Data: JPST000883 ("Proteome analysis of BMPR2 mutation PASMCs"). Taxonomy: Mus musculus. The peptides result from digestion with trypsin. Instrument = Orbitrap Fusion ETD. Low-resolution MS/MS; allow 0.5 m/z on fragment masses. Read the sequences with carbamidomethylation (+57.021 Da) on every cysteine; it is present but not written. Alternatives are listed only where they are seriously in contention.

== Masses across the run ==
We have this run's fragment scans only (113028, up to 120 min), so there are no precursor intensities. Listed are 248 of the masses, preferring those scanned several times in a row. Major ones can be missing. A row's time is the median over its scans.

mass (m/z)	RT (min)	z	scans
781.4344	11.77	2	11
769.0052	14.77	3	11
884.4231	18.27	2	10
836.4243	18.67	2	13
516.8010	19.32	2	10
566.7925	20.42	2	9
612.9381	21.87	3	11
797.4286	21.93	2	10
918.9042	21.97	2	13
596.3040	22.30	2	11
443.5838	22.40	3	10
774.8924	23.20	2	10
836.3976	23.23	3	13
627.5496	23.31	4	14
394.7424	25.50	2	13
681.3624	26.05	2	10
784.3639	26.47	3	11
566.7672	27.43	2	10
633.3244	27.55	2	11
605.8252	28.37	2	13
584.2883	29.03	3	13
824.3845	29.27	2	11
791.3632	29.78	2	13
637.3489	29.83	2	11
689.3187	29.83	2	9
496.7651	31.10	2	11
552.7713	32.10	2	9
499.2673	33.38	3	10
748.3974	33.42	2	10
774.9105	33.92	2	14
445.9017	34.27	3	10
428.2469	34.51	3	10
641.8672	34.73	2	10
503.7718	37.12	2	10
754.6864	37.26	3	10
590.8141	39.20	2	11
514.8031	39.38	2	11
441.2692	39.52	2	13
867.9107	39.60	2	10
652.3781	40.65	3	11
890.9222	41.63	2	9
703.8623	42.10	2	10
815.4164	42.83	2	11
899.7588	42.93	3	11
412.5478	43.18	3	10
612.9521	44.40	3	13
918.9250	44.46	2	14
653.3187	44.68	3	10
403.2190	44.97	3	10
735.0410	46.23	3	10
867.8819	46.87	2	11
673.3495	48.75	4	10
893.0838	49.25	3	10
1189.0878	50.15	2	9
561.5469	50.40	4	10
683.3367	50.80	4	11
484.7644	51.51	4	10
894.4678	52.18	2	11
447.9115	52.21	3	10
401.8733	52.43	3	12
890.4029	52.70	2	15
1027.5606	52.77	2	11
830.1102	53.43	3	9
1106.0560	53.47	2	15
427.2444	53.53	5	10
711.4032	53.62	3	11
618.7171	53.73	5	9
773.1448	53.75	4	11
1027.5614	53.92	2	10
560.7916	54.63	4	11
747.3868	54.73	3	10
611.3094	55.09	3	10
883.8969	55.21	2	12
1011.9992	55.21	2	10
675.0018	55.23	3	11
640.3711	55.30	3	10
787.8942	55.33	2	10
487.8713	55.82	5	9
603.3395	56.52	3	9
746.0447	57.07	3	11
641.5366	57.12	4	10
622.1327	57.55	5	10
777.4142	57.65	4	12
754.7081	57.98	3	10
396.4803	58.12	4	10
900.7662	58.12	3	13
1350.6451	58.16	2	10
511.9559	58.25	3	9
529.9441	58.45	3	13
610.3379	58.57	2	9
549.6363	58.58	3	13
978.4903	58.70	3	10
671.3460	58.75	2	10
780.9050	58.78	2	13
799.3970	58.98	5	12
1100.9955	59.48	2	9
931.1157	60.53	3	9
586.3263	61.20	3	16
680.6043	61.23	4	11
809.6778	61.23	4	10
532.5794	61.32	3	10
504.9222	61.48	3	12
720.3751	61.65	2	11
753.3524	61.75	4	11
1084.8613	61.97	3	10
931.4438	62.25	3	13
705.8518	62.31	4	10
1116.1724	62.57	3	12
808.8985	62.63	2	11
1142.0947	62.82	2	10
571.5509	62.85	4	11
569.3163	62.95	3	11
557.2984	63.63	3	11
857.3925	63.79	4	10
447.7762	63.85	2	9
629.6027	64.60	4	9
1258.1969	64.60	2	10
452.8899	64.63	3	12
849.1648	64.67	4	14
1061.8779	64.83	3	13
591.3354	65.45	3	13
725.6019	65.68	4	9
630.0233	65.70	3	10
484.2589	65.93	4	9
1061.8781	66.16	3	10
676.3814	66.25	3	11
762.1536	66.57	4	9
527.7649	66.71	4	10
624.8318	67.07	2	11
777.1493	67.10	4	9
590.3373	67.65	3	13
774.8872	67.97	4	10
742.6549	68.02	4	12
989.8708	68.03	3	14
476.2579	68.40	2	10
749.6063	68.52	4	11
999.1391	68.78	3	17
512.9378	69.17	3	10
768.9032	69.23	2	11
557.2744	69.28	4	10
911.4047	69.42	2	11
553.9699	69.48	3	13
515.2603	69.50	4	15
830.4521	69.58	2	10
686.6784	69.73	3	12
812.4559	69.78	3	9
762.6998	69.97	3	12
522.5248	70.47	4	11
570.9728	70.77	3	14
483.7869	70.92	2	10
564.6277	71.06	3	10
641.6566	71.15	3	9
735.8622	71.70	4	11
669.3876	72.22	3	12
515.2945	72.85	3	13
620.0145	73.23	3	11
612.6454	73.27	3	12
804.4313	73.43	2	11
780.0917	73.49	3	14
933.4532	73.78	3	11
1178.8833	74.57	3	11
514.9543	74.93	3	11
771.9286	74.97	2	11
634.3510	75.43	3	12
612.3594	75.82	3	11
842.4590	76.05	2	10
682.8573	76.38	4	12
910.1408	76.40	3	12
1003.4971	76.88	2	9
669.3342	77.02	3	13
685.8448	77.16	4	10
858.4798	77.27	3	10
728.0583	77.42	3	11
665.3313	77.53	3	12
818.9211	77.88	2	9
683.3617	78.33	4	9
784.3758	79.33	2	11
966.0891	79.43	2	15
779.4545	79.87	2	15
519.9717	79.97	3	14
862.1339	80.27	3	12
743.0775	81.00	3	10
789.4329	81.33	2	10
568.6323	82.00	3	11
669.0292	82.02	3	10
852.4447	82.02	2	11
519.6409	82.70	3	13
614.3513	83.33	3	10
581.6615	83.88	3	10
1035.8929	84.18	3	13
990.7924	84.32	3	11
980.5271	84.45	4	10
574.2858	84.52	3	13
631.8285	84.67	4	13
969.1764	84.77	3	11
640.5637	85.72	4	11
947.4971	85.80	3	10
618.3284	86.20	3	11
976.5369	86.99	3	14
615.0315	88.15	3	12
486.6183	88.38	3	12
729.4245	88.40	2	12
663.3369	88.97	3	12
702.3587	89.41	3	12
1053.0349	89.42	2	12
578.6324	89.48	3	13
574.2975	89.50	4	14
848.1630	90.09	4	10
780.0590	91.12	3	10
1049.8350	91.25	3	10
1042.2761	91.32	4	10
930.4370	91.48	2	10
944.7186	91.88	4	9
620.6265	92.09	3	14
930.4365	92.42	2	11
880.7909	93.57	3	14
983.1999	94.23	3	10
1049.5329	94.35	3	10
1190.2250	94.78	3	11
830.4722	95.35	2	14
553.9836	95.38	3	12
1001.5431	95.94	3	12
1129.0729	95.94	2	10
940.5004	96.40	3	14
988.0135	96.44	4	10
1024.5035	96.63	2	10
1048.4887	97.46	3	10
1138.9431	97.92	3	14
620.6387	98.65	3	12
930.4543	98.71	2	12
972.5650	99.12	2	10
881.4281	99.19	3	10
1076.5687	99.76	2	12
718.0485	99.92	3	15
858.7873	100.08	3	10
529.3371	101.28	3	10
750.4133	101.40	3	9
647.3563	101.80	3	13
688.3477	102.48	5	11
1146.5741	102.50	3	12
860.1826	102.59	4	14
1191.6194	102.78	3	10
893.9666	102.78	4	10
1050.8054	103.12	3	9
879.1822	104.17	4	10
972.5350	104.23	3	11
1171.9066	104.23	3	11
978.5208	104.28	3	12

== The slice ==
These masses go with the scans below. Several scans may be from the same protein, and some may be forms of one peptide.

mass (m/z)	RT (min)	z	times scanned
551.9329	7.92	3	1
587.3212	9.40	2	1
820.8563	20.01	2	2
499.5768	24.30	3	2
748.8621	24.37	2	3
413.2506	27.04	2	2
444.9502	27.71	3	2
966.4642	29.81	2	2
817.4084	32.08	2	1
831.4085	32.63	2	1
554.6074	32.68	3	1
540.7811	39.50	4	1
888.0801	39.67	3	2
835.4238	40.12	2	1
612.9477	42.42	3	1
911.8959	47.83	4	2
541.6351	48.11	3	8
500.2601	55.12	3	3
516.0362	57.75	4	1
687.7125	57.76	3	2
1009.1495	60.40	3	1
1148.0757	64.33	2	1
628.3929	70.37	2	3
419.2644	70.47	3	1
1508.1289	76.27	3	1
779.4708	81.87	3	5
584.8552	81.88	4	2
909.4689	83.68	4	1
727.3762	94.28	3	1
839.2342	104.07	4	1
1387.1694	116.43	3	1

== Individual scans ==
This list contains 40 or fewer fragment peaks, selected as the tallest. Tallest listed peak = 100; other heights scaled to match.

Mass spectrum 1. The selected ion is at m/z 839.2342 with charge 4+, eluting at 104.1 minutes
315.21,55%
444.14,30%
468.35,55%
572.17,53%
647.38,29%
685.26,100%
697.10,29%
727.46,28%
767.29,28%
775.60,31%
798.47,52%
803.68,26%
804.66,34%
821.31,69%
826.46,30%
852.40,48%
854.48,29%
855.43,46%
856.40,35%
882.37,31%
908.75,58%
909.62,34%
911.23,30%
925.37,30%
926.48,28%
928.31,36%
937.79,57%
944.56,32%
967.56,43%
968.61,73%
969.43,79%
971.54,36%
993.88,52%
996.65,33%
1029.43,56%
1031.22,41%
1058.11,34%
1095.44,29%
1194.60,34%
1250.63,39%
Fragment annotation: 315.21 = y3+ +PQA, 444.14 = y4+ +E, 572.17 = y5+ +Q, 685.26 = y6+ +L, 798.47 = y7+ +L, 855.43 = y8+ +G, 968.61 = y9+ +L, 468.35 = b5+, 882.37 = b9+, 1194.60 = b12+ +IAQ, 647.38 = b13++ +V, 697.10 = b14++ +V, 852.40 = b16++ +YF, 908.75 = b17++ +L, 993.88 = b19++ +GI, 1029.43 = b20++ +A, 1250.63 = b24++, 854.48 = a9+
Top candidate: ALVIAPLFGIAQVVYFLGIAESLLGLLQEPQA 0.90

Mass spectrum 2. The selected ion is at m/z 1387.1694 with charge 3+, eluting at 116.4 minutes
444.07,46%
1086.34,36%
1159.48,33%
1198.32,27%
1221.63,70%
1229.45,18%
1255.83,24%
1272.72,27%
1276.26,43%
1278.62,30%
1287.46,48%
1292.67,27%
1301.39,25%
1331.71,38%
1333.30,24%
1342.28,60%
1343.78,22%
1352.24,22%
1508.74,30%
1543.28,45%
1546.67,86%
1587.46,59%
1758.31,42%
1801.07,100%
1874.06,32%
Fragment annotation: -
Top candidate: no reliable match

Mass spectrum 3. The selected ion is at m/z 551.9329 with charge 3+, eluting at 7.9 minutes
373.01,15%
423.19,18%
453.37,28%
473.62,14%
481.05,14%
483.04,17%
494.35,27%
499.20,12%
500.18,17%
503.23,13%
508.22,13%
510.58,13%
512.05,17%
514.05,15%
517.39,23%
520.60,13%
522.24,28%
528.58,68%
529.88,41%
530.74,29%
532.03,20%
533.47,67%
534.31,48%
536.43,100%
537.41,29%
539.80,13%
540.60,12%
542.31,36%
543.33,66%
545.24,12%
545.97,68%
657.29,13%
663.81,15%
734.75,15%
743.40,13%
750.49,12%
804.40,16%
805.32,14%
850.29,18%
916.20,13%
Fragment annotation: 850.29 = y7+, 494.35 = y8++ +H, 663.81 = y11++ +KIP, 743.40 = y12++ +C, 528.58 = y13+++ +P, 804.40 = b7+, 453.37 = b8++ +T, 517.39 = b9++ +Q
Top candidate: APCKIPHTQGQCEK 0.99

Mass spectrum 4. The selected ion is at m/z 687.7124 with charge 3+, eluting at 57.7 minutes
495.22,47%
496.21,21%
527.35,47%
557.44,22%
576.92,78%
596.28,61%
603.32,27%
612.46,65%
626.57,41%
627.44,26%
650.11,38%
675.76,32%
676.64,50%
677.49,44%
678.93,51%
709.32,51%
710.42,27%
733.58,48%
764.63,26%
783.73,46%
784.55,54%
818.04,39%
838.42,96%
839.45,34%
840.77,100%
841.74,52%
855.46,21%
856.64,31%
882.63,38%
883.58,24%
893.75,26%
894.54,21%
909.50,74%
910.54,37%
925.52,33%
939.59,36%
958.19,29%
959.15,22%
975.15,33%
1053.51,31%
Fragment annotation: 495.22 = y4+, 596.28 = y5+ +T, 709.32 = y6+ +I, 838.42 = y7+ +E, 909.50 = y8+ +A, 818.04 = y15++, 882.63 = y16++ +E, 925.52 = b9+, 1053.51 = b10+ +Q, 527.35 = b10++, 576.92 = b11++ +V, 612.46 = b12++ +A, 733.58 = b14++ +EI, 893.75 = b17++ +TYG, 958.19 = b18++ +Q, 603.32 = b12-H2O++, 496.21 = y4+ iso1, 710.42 = y6+ iso1, 839.45 = y7+ iso1, 910.54 = y8+ iso1
Top candidate: ALIEAEKVAQVAEITYGQK 0.99

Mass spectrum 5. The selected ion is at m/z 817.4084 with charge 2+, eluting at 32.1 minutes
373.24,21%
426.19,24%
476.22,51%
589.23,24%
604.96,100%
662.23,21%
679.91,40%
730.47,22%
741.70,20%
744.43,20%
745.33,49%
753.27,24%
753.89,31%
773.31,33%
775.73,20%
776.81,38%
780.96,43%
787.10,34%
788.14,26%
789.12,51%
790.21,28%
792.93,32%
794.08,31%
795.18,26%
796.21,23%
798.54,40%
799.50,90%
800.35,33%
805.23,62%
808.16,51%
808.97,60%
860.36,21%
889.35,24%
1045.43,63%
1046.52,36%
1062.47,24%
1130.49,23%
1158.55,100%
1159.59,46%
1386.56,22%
Fragment annotation: 476.22 = y4+, 745.33 = y6+ +RI, 373.24 = y6++, 860.36 = y7+ +D, 604.96 = y10++ +YGK, 662.23 = y11++ +D, 426.19 = b3+ +FYD, 889.35 = b7+, 1158.55 = b9+ +RI, 1386.56 = b11+ +PM, 1130.49 = a9+, 589.23 = b4+ or y5+, 1045.43 = b8+ or y9+, 808.16 = p-H2O++, 1159.59 = b9+ iso1
Top candidate: FYDYGKDRIPMTK 0.99

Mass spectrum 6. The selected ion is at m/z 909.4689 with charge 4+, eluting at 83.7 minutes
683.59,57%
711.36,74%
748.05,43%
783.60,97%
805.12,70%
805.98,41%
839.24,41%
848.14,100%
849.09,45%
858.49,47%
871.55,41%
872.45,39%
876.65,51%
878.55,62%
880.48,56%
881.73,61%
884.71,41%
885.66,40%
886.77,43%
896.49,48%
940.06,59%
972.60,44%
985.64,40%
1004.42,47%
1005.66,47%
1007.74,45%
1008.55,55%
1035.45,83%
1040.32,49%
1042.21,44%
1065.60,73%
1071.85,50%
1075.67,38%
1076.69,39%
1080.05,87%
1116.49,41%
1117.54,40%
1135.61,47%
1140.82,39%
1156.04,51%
Fragment annotation: -
Top candidate: not identified

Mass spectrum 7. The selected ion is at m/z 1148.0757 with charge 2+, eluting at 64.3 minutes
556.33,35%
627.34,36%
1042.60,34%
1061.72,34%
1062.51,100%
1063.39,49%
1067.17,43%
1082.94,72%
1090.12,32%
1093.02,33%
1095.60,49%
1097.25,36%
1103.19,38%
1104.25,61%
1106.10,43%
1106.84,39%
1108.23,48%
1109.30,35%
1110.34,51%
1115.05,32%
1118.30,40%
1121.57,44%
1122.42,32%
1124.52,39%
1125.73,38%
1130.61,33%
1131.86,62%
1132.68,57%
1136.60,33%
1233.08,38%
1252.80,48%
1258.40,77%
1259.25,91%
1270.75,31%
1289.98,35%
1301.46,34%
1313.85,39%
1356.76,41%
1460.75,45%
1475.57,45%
Fragment annotation: 556.33 = y5+, 627.34 = y6+ +A, 1475.57 = y14+
Top candidate: WALDNGYSPVTSYTIAPVANR 0.60 or something else 0.40

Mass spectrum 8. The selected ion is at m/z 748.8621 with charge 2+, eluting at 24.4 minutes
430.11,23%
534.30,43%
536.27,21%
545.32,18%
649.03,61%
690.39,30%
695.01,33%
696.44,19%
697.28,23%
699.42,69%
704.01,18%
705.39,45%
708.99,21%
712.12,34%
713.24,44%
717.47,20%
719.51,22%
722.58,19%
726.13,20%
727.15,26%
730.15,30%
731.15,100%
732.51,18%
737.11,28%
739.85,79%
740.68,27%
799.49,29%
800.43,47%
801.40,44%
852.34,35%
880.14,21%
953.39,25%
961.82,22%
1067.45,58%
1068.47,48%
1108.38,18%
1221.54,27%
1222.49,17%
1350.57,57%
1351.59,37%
Fragment annotation: 545.32 = y4+, 705.39 = y5+ +C, 852.34 = y6+ +F, 953.39 = y7+ +T, 1067.45 = y8+ +N, 534.30 = y8++, 649.03 = y10++ +ND, 699.42 = y11++ +T, 430.11 = b4+, 1108.38 = b9+, 1221.54 = b10+ +L, 1350.57 = b11+ +E, 739.85 = p-H2O++, 1068.47 = y8+ iso1, 1222.49 = b10+ iso1, 1351.59 = b11+ iso1
Top candidate: VTNDNTFCRLEK 0.99

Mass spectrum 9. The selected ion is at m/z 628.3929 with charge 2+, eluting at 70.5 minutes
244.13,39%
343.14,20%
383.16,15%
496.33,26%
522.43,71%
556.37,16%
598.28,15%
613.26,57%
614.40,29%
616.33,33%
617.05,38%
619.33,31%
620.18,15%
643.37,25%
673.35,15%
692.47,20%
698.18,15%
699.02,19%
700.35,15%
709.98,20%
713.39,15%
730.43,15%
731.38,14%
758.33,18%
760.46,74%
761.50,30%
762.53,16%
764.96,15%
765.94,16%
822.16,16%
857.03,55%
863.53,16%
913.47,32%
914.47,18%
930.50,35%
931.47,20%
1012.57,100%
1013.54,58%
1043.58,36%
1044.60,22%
Fragment annotation: 244.13 = y2+ +PK, 343.14 = y3+ +V, 556.37 = y5+ +NV, 613.26 = y6+ +G, 760.46 = y7+ +F, 930.50 = y9+ +GL, 1043.58 = y10+ +I, 522.43 = y10++, 383.16 = b4+, 496.33 = b5+ +L, 643.37 = b6+ +F, 700.35 = b7+ +G, 913.47 = b9+ +NV, 1012.57 = b10+ +V, 619.33 = p-H2O++, 614.40 = y6+ iso1, 761.50 = y7+ iso1, 914.47 = b9+ iso1, 931.47 = y9+ iso1, 1013.54 = b10+ iso1, 1044.60 = y10+ iso1
Top candidate: IVIGLFGNVVPK 0.99

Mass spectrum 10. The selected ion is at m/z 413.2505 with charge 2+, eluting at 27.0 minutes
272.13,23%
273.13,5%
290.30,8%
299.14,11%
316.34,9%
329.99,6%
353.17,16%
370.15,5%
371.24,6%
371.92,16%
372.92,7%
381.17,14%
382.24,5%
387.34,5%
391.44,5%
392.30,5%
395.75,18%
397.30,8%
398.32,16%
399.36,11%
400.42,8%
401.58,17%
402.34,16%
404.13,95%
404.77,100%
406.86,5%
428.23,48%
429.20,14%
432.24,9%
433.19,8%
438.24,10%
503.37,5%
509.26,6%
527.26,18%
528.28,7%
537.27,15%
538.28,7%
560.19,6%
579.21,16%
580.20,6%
Fragment annotation: 272.13 = y2+ +PR, 371.24 = y3+ +V, 428.23 = y4+ +G, 527.26 = y5+ +V, 299.14 = b3+ +QGL, 398.32 = b4+ +V, 353.17 = y3-H2O+, 509.26 = y5-H2O+, 381.17 = b4-NH3+, 438.24 = b5-NH3+, 537.27 = b6-NH3+, 404.13 = p-H2O++, 429.20 = y4+ iso1, 528.28 = y5+ iso1, 538.28 = b6-NH3+ iso1
Top candidate: QGLVGVPR 0.99

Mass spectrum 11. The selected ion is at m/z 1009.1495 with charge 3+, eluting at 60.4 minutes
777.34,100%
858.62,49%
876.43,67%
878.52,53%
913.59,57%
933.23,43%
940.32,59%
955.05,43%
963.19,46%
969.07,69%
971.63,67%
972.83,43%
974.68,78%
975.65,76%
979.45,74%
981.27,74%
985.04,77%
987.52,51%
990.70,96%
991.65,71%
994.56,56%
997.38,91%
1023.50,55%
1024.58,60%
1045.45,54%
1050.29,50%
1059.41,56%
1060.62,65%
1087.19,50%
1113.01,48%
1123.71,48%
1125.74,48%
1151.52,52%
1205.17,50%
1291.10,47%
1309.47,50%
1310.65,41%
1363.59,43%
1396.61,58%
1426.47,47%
Fragment annotation: 777.34 = y6+, 876.43 = y7+ +V, 1023.50 = y8+ +F, 1151.52 = y9+ +Q, 1396.61 = y12+ +SGT, 1205.17 = b22++, 1426.47 = b26++
Top candidate: KAETPASVEETEEDLSGTQFVCETVIR 0.90

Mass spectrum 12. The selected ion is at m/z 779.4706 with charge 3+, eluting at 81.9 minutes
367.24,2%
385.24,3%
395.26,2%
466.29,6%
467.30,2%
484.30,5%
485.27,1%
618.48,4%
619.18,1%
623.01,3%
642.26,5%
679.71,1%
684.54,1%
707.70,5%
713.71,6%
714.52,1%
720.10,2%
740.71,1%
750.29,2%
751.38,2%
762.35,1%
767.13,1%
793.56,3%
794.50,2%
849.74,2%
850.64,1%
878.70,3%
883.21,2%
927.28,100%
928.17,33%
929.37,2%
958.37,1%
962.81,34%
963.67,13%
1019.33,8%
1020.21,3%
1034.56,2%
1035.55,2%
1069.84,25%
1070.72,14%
Fragment annotation: 793.56 = y14++, 878.70 = y16++ +GL, 927.28 = y17++ +P, 618.48 = y17+++, 962.81 = y18++ +A, 642.26 = y18+++, 1019.33 = y19++ +I, 1069.84 = y20++ +T, 713.71 = y20+++, 484.30 = b5+, 395.26 = b4-H2O+, 466.29 = b5-H2O+, 467.30 = b5-H2O+ iso1, 485.27 = b5+ iso1
Top candidate: VVTIAPGLFATPLLTTLPEKVR 0.90

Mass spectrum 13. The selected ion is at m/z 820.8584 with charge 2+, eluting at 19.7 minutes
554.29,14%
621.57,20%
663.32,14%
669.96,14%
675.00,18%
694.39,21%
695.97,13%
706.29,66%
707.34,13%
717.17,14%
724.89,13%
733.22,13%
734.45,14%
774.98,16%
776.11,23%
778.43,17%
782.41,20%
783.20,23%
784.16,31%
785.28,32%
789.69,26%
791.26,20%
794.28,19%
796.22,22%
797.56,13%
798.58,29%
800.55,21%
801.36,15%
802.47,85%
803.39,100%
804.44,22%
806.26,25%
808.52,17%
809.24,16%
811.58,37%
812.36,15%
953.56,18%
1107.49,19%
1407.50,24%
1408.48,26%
Fragment annotation: 694.39 = y6+, 1107.49 = y9+ +CPR, 554.29 = y9++, 791.26 = b7+, 1407.50 = b12+, 811.58 = p-H2O++, 1408.48 = b12+ iso1
Top candidate: GTEMDCPRETMVSK 0.90

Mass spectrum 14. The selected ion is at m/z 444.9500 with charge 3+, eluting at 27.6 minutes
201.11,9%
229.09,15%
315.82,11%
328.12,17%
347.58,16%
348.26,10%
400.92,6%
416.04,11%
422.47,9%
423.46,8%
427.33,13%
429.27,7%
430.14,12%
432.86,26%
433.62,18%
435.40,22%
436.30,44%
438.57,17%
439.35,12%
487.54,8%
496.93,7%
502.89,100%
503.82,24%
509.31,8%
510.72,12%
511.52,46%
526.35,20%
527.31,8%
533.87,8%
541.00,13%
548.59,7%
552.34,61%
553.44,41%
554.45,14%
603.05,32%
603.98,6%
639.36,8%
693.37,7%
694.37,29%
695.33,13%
Fragment annotation: 694.37 = y6+, 496.93 = y9++ +GQL, 603.05 = y11++ +VI, 526.35 = b5+, 639.36 = b6+ +L, 229.09 = y2-NH3+, 509.31 = b5-NH3+, 527.31 = b5+ iso1, 695.33 = y6+ iso1
Top candidate: KVIGQLPLHTVK 0.99

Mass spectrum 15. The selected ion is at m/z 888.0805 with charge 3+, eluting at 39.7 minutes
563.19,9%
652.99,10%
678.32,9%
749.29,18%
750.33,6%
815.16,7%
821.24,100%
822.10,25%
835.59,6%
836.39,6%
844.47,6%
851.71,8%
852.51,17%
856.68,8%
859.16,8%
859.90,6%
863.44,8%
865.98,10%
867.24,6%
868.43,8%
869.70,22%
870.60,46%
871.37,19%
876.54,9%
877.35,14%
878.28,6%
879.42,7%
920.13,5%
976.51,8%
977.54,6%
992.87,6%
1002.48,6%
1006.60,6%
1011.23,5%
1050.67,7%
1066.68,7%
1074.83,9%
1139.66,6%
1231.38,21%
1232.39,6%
Fragment annotation: 563.19 = y4+, 678.32 = y5+ +D, 749.29 = y6+ +A, 877.35 = y7+ +K, 976.51 = y8+ +V, 652.99 = y11++ +SQL, 1074.83 = y18++, 1231.38 = y21++ +PSE, 821.24 = y21+++, 992.87 = b18++, 1050.67 = b19++ +D, 750.33 = y6+ iso1, 878.28 = y7+ iso1, 977.54 = y8+ iso1
Top candidate: SNPSEQEEKEAESQLVKADEMQR 0.90

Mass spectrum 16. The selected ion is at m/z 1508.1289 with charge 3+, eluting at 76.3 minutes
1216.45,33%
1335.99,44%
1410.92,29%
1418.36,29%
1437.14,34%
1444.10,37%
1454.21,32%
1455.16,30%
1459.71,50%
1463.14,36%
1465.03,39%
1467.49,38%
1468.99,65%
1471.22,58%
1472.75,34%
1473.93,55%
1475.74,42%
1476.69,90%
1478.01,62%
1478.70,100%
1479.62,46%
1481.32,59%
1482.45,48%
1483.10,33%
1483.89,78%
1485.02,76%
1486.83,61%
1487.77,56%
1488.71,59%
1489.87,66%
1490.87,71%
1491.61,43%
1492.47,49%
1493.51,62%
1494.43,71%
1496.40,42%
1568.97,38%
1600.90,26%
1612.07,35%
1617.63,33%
Fragment annotation: -
Top candidate: none found

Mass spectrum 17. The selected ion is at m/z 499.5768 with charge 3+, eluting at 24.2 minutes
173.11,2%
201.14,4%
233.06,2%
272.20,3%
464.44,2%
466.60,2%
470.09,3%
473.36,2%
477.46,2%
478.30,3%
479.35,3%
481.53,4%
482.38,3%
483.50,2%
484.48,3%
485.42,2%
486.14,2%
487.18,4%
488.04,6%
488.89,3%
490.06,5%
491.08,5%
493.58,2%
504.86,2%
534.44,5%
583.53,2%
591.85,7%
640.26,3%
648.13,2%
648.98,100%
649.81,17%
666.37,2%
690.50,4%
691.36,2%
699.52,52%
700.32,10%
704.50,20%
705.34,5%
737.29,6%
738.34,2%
The same neutral mass as scan 8, at another charge and at about the same time. The peaks in common include scan 8's y8++, y10++ and y11++.
Fragment annotation: 534.44 = y8++, 591.85 = y9++ +D, 648.98 = y10++ +N, 699.52 = y11++ +T, 201.14 = b2+ +VT, 173.11 = a2+
Top candidate: VTNDNTFCRLEK 0.99

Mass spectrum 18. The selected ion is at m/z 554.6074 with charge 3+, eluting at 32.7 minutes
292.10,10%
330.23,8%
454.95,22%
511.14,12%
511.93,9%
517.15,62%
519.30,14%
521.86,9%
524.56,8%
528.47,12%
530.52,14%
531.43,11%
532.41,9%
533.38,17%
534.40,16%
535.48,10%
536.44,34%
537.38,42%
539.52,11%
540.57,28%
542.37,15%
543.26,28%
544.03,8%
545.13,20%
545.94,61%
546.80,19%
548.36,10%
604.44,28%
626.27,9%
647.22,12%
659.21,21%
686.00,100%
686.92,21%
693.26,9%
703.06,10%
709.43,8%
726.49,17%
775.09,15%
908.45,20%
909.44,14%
Fragment annotation: 659.21 = y6+, 330.23 = y6++, 511.14 = y9++ +FSK, 604.44 = y10++ +W, 686.00 = y11++ +Y, 292.10 = b2+ +YK
Top candidate: YKYWFSKPGDQSR 0.90

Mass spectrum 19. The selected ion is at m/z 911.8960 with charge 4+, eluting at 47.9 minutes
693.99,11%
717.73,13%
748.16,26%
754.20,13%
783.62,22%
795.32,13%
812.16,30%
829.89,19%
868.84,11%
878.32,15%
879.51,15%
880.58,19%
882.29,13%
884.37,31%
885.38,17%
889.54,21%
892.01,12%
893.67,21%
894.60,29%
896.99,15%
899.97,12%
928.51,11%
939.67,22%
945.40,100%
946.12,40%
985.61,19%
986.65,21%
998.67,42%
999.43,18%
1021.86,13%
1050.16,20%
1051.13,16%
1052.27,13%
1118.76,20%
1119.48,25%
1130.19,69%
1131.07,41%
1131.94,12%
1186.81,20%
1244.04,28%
Fragment annotation: 939.67 = y8+, 783.62 = y14++, 985.61 = y17++ +DCE, 1050.16 = y18++ +E, 1130.19 = y19++ +C, 1186.81 = y20++ +I, 1244.04 = y21++ +N, 945.40 = y24+++ +PSY, 998.67 = y25+++ +C, 1118.76 = y28+++ +CSL, 812.16 = b6+, 795.32 = b6-NH3+
Top candidate: YQCSLCPSYNICEDCEAGPYTHDTNHVLLK 0.90

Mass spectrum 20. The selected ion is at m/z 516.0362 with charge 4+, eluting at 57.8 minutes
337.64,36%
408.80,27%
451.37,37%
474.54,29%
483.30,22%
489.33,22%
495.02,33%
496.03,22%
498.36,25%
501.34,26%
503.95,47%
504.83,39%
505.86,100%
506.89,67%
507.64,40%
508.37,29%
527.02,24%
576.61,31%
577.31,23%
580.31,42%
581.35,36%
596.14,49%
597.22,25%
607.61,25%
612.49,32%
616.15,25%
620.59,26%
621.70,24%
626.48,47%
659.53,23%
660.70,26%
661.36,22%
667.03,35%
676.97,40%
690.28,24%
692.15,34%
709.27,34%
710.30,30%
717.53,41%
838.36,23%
Same neutral mass as scan 4, in a different charge state and at about the same time. Recurring here: that scan's b11++, b12++, y4+, y5+, y6+ and y7+.
Fragment annotation: 495.02 = y4+, 596.14 = y5+ +T, 709.27 = y6+ +I, 838.36 = y7+ +E, 626.48 = y17+++, 498.36 = b5+, 576.61 = b11++, 612.49 = b12++ +A, 676.97 = b13++ +E, 597.22 = y5+ iso1
Top candidate: ALIEAEKVAQVAEITYGQK 0.99

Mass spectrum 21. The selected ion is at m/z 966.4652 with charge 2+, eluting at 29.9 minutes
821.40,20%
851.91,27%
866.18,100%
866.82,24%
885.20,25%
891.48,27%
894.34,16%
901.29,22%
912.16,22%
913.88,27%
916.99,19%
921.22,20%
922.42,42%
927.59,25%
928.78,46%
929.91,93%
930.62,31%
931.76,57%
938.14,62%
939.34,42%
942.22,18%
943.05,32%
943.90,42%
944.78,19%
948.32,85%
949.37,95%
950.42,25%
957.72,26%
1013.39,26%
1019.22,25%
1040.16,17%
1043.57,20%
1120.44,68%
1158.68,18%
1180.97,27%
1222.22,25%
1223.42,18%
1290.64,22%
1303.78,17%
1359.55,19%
Fragment annotation: 866.18 = y15++, 901.29 = b8+, 1158.68 = b10+ +KE, 957.72 = p-H2O++
Top candidate: SNPSEQEEKEAESQLVK 0.60 or something else 0.40

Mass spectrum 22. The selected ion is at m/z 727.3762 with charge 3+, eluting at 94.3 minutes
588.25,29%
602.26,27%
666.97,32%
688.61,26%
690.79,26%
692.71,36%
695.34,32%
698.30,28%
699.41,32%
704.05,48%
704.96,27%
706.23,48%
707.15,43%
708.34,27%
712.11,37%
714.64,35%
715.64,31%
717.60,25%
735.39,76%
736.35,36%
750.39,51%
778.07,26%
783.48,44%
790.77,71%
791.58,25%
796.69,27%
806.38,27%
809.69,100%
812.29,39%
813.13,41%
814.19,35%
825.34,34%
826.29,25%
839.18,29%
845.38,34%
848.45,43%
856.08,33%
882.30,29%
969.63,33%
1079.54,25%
Fragment annotation: 588.25 = y5+, 735.39 = y6+ +F, 848.45 = y7+ +L, 825.34 = y14++, 882.30 = y15++ +L, 602.26 = b7+, 666.97 = b13++, 796.69 = b15++ +LF, 736.35 = y6+ iso1
Top candidate: DSGGTLAYLDPELLFDVNLK 0.90

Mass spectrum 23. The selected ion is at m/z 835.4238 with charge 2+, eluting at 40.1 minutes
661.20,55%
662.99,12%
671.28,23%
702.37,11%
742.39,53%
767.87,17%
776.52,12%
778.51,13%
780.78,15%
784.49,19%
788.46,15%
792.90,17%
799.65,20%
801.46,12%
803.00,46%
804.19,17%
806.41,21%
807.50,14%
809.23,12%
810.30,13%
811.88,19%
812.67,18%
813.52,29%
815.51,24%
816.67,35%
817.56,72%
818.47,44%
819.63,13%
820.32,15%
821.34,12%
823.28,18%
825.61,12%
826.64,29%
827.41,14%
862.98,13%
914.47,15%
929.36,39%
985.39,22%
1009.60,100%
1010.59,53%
Fragment annotation: 784.49 = y6+, 1009.60 = y8+ +PK, 661.20 = b6+, 826.64 = p-H2O++, 1010.59 = y8+ iso1
Top candidate: CEAQGDPKPLIQWK 0.60 or something else 0.40

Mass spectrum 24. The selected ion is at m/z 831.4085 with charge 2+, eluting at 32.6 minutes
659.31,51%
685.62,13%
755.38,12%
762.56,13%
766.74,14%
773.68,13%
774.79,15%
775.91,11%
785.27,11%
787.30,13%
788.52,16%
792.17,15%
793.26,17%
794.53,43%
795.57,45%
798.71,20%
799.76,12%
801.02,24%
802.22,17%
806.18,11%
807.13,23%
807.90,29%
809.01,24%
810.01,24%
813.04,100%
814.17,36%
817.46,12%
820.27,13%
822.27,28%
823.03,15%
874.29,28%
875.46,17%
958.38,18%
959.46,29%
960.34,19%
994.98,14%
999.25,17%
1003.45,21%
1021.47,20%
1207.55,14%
Fragment annotation: 659.31 = y6+, 787.30 = y7+ +K, 874.29 = y8+ +S, 1021.47 = y9+ +F, 1207.55 = y10+ +W, 1003.45 = b7+, 822.27 = p-H2O++
Top candidate: YKYWFSKPGDQSR 0.99

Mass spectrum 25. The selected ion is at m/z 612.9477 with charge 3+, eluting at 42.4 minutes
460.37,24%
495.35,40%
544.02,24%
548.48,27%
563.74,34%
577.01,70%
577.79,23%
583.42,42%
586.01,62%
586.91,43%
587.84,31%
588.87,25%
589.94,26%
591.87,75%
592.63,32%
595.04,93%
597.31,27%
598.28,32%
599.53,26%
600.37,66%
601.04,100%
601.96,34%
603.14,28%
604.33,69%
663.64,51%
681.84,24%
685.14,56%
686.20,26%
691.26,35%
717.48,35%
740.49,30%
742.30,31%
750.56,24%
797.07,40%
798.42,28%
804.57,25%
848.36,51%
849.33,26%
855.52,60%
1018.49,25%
Fragment annotation: 685.14 = y5+, 848.36 = y6+ +Y, 1018.49 = y8+ +GL, 495.35 = b8++, 577.01 = b9++ +Y, 686.20 = y5+ iso1, 849.33 = y6+ iso1
Top candidate: KCECQIGLYYYDPK 0.90

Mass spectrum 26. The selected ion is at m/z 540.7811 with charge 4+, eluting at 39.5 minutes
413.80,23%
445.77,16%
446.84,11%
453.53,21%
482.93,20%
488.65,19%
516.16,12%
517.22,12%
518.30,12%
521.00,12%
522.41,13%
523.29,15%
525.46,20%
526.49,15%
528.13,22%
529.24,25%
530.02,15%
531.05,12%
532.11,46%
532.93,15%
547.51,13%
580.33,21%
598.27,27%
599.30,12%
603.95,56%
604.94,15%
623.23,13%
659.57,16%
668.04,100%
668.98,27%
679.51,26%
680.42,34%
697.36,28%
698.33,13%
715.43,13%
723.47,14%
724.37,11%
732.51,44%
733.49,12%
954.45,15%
Fragment annotation: 547.51 = y8++, 603.95 = y9++ +I, 668.04 = y10++ +Q, 732.51 = y11++ +E, 697.36 = b6+, 954.45 = b8+ +EQ, 680.42 = b6-NH3+, 525.46 = b9-H2O++, 580.33 = y4+ or b5-H2O+, 598.27 = b5+ or b10++, 698.33 = b6+ iso1
Top candidate: QLVEQVEQIQKEQNYQR 0.90

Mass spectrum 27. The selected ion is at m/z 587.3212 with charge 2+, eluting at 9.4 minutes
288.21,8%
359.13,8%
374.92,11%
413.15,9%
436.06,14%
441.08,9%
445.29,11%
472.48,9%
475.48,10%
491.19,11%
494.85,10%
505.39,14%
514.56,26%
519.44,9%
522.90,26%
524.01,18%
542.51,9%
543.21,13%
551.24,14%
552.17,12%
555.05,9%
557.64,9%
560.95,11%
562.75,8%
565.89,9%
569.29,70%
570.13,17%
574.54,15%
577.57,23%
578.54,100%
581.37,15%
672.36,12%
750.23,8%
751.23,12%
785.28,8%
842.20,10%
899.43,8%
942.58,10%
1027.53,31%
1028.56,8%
Fragment annotation: 445.29 = y4+, 359.13 = y7++ +GTN, 522.90 = y11++, 899.43 = b10+, 1027.53 = b11+ +K, 578.54 = p-H2O++, 1028.56 = b11+ iso1
Top candidate: EGGGRGTNLGKK 0.99

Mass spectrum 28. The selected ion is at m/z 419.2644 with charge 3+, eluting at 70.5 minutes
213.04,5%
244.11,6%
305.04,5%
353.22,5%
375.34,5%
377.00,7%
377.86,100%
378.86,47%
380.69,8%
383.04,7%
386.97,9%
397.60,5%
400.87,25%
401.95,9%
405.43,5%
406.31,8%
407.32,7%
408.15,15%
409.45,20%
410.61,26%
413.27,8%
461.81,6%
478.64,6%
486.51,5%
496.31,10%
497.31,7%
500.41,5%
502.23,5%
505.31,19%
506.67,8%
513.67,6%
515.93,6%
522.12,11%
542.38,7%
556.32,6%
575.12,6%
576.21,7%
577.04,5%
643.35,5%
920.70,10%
The same neutral mass as scan 9, at another charge and at about the same time. Recurring here: scan 9's b4+, b5+, b6+, y2+, y5+ and y10++.
Fragment annotation: 244.11 = y2+ +PK, 556.32 = y5+ +NVV, 380.69 = y7++ +FG, 522.12 = y10++ +IGL, 213.04 = b2+ +IV, 383.04 = b4+ +IG, 496.31 = b5+ +L, 643.35 = b6+ +F, 408.15 = b8++ +GN, 413.27 = p-H2O+++
Top candidate: IVIGLFGNVVPK 0.90

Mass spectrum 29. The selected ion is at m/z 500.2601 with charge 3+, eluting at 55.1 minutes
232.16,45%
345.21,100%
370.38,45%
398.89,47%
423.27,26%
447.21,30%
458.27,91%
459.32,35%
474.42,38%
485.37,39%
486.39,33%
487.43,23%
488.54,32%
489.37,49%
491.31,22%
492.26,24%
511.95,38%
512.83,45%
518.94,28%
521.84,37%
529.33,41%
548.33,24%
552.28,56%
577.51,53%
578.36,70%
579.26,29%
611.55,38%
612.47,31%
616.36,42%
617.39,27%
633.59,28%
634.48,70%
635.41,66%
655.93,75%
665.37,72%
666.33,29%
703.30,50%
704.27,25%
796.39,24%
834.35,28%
Fragment annotation: 423.27 = y3+ +YLK, 552.28 = y4+ +E, 665.37 = y5+ +L, 796.39 = y6+ +M, 398.89 = y6++, 655.93 = y11++, 703.30 = b7+, 834.35 = b8+ +M, 474.42 = b9++ +L, 666.33 = y5+ iso1, 704.27 = b7+ iso1
Top candidate: GMLKDSAMLEYLK 0.85 or something else 0.15

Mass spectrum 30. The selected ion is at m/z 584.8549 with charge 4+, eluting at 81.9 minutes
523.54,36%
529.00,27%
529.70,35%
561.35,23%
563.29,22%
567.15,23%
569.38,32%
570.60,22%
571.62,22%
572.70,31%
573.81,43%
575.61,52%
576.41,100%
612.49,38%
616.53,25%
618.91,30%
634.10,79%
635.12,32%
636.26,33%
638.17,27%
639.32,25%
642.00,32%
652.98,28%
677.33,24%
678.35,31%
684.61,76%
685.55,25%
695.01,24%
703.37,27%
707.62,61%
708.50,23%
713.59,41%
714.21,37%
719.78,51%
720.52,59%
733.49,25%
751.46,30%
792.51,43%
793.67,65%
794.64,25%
Fragment annotation: 529.00 = y9++, 634.10 = y11++ +PL, 684.61 = y12++ +T, 793.67 = y14++ +FA, 751.46 = b8+, 563.29 = b6-H2O+, 733.49 = b8-H2O+
Top candidate: VVTIAPGLFATPLLTTLPEKVR 0.90

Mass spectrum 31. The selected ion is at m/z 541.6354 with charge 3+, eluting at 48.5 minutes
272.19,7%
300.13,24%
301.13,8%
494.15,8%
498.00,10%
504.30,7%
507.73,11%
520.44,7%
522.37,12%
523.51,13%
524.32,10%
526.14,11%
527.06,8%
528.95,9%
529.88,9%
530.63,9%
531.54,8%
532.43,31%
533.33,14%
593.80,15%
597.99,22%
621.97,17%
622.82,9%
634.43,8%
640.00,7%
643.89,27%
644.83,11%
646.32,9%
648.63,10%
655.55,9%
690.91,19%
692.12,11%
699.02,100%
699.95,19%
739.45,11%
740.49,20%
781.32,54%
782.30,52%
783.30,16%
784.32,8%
Fragment annotation: 494.15 = y4+, 740.49 = y6+ +VF, 655.55 = b6+, 621.97 = b11++, 532.43 = y9-H2O++
Top candidate: LQGWGLEVVFLSFK 0.70 or something else 0.30

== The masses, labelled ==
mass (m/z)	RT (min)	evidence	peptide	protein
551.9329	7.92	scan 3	APCKIPHTQGQCEK	Tnfrsf23
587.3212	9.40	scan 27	EGGGRGTNLGKK	Sp3
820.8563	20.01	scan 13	GTEMDCPRETMVSK	Ripk3
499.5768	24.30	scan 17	VTNDNTFCRLEK	Ccn2
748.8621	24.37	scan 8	VTNDNTFCRLEK	Ccn2
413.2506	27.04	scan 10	QGLVGVPR	Rnf149
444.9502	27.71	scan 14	KVIGQLPLHTVK	Rnf149
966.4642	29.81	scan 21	SNPSEQEEKEAESQLVK (uncertain)	Dnajc3, if the peptide is right
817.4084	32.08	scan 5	FYDYGKDRIPMTK	Mmp12
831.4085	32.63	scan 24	YKYWFSKPGDQSR	Lmf2
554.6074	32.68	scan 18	YKYWFSKPGDQSR	Lmf2
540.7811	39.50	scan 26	QLVEQVEQIQKEQNYQR	Tmed9
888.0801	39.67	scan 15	SNPSEQEEKEAESQLVKADEMQR	Dnajc3
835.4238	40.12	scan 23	CEAQGDPKPLIQWK (uncertain)	Ptk7, if the peptide is right
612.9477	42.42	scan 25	KCECQIGLYYYDPK	Tnfrsf23
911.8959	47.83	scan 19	YQCSLCPSYNICEDCEAGPYTHDTNHVLLK	Nbr1
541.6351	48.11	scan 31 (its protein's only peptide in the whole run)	LQGWGLEVVFLSFK (uncertain)	Saa3, if the peptide is right (rests on one peptide)
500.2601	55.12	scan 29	GMLKDSAMLEYLK	Ezr
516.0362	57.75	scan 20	ALIEAEKVAQVAEITYGQK	Erlin2
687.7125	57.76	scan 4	ALIEAEKVAQVAEITYGQK	Erlin2
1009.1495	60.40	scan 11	KAETPASVEETEEDLSGTQFVCETVIR	Nbr1
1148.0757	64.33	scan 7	WALDNGYSPVTSYTIAPVANR (uncertain)	Tgfbr3, if the peptide is right
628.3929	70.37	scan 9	IVIGLFGNVVPK	Ppic
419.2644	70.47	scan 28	IVIGLFGNVVPK	Ppic
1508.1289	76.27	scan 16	no label	-
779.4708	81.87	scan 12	VVTIAPGLFATPLLTTLPEKVR	Hsd17b10
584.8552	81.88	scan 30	VVTIAPGLFATPLLTTLPEKVR	Hsd17b10
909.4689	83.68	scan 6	no label	-
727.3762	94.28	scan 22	DSGGTLAYLDPELLFDVNLK	Ripk3
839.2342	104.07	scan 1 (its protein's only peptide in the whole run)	ALVIAPLFGIAQVVYFLGIAESLLGLLQEPQA	Slc25a22 (rests on one peptide)
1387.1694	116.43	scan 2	no label	-

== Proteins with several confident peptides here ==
- Scans 3 and 25: 2 peptides of Tumor necrosis factor receptor superfamily member 23 (Tnfrsf23, Q9ER63). These scans cover residues 61-74 and 113-126 of its 176 residues.
- Scans 10 and 14: 2 peptides of E3 ubiquitin-protein ligase RNF149 (Rnf149, Q3U2C5). These scans cover residues 73-80 and 241-252 of its 394 residues.
- Scans 11 and 19: 2 peptides of Next to BRCA1 gene 1 protein (Nbr1, P97432). These scans cover residues 230-259 and 630-656 of its 988 residues.
- Scans 13 and 22: 2 peptides of Receptor-interacting serine/threonine-protein kinase 3 (Ripk3, Q9QZL0). These scans cover residues 183-202 and 329-342 of its 486 residues.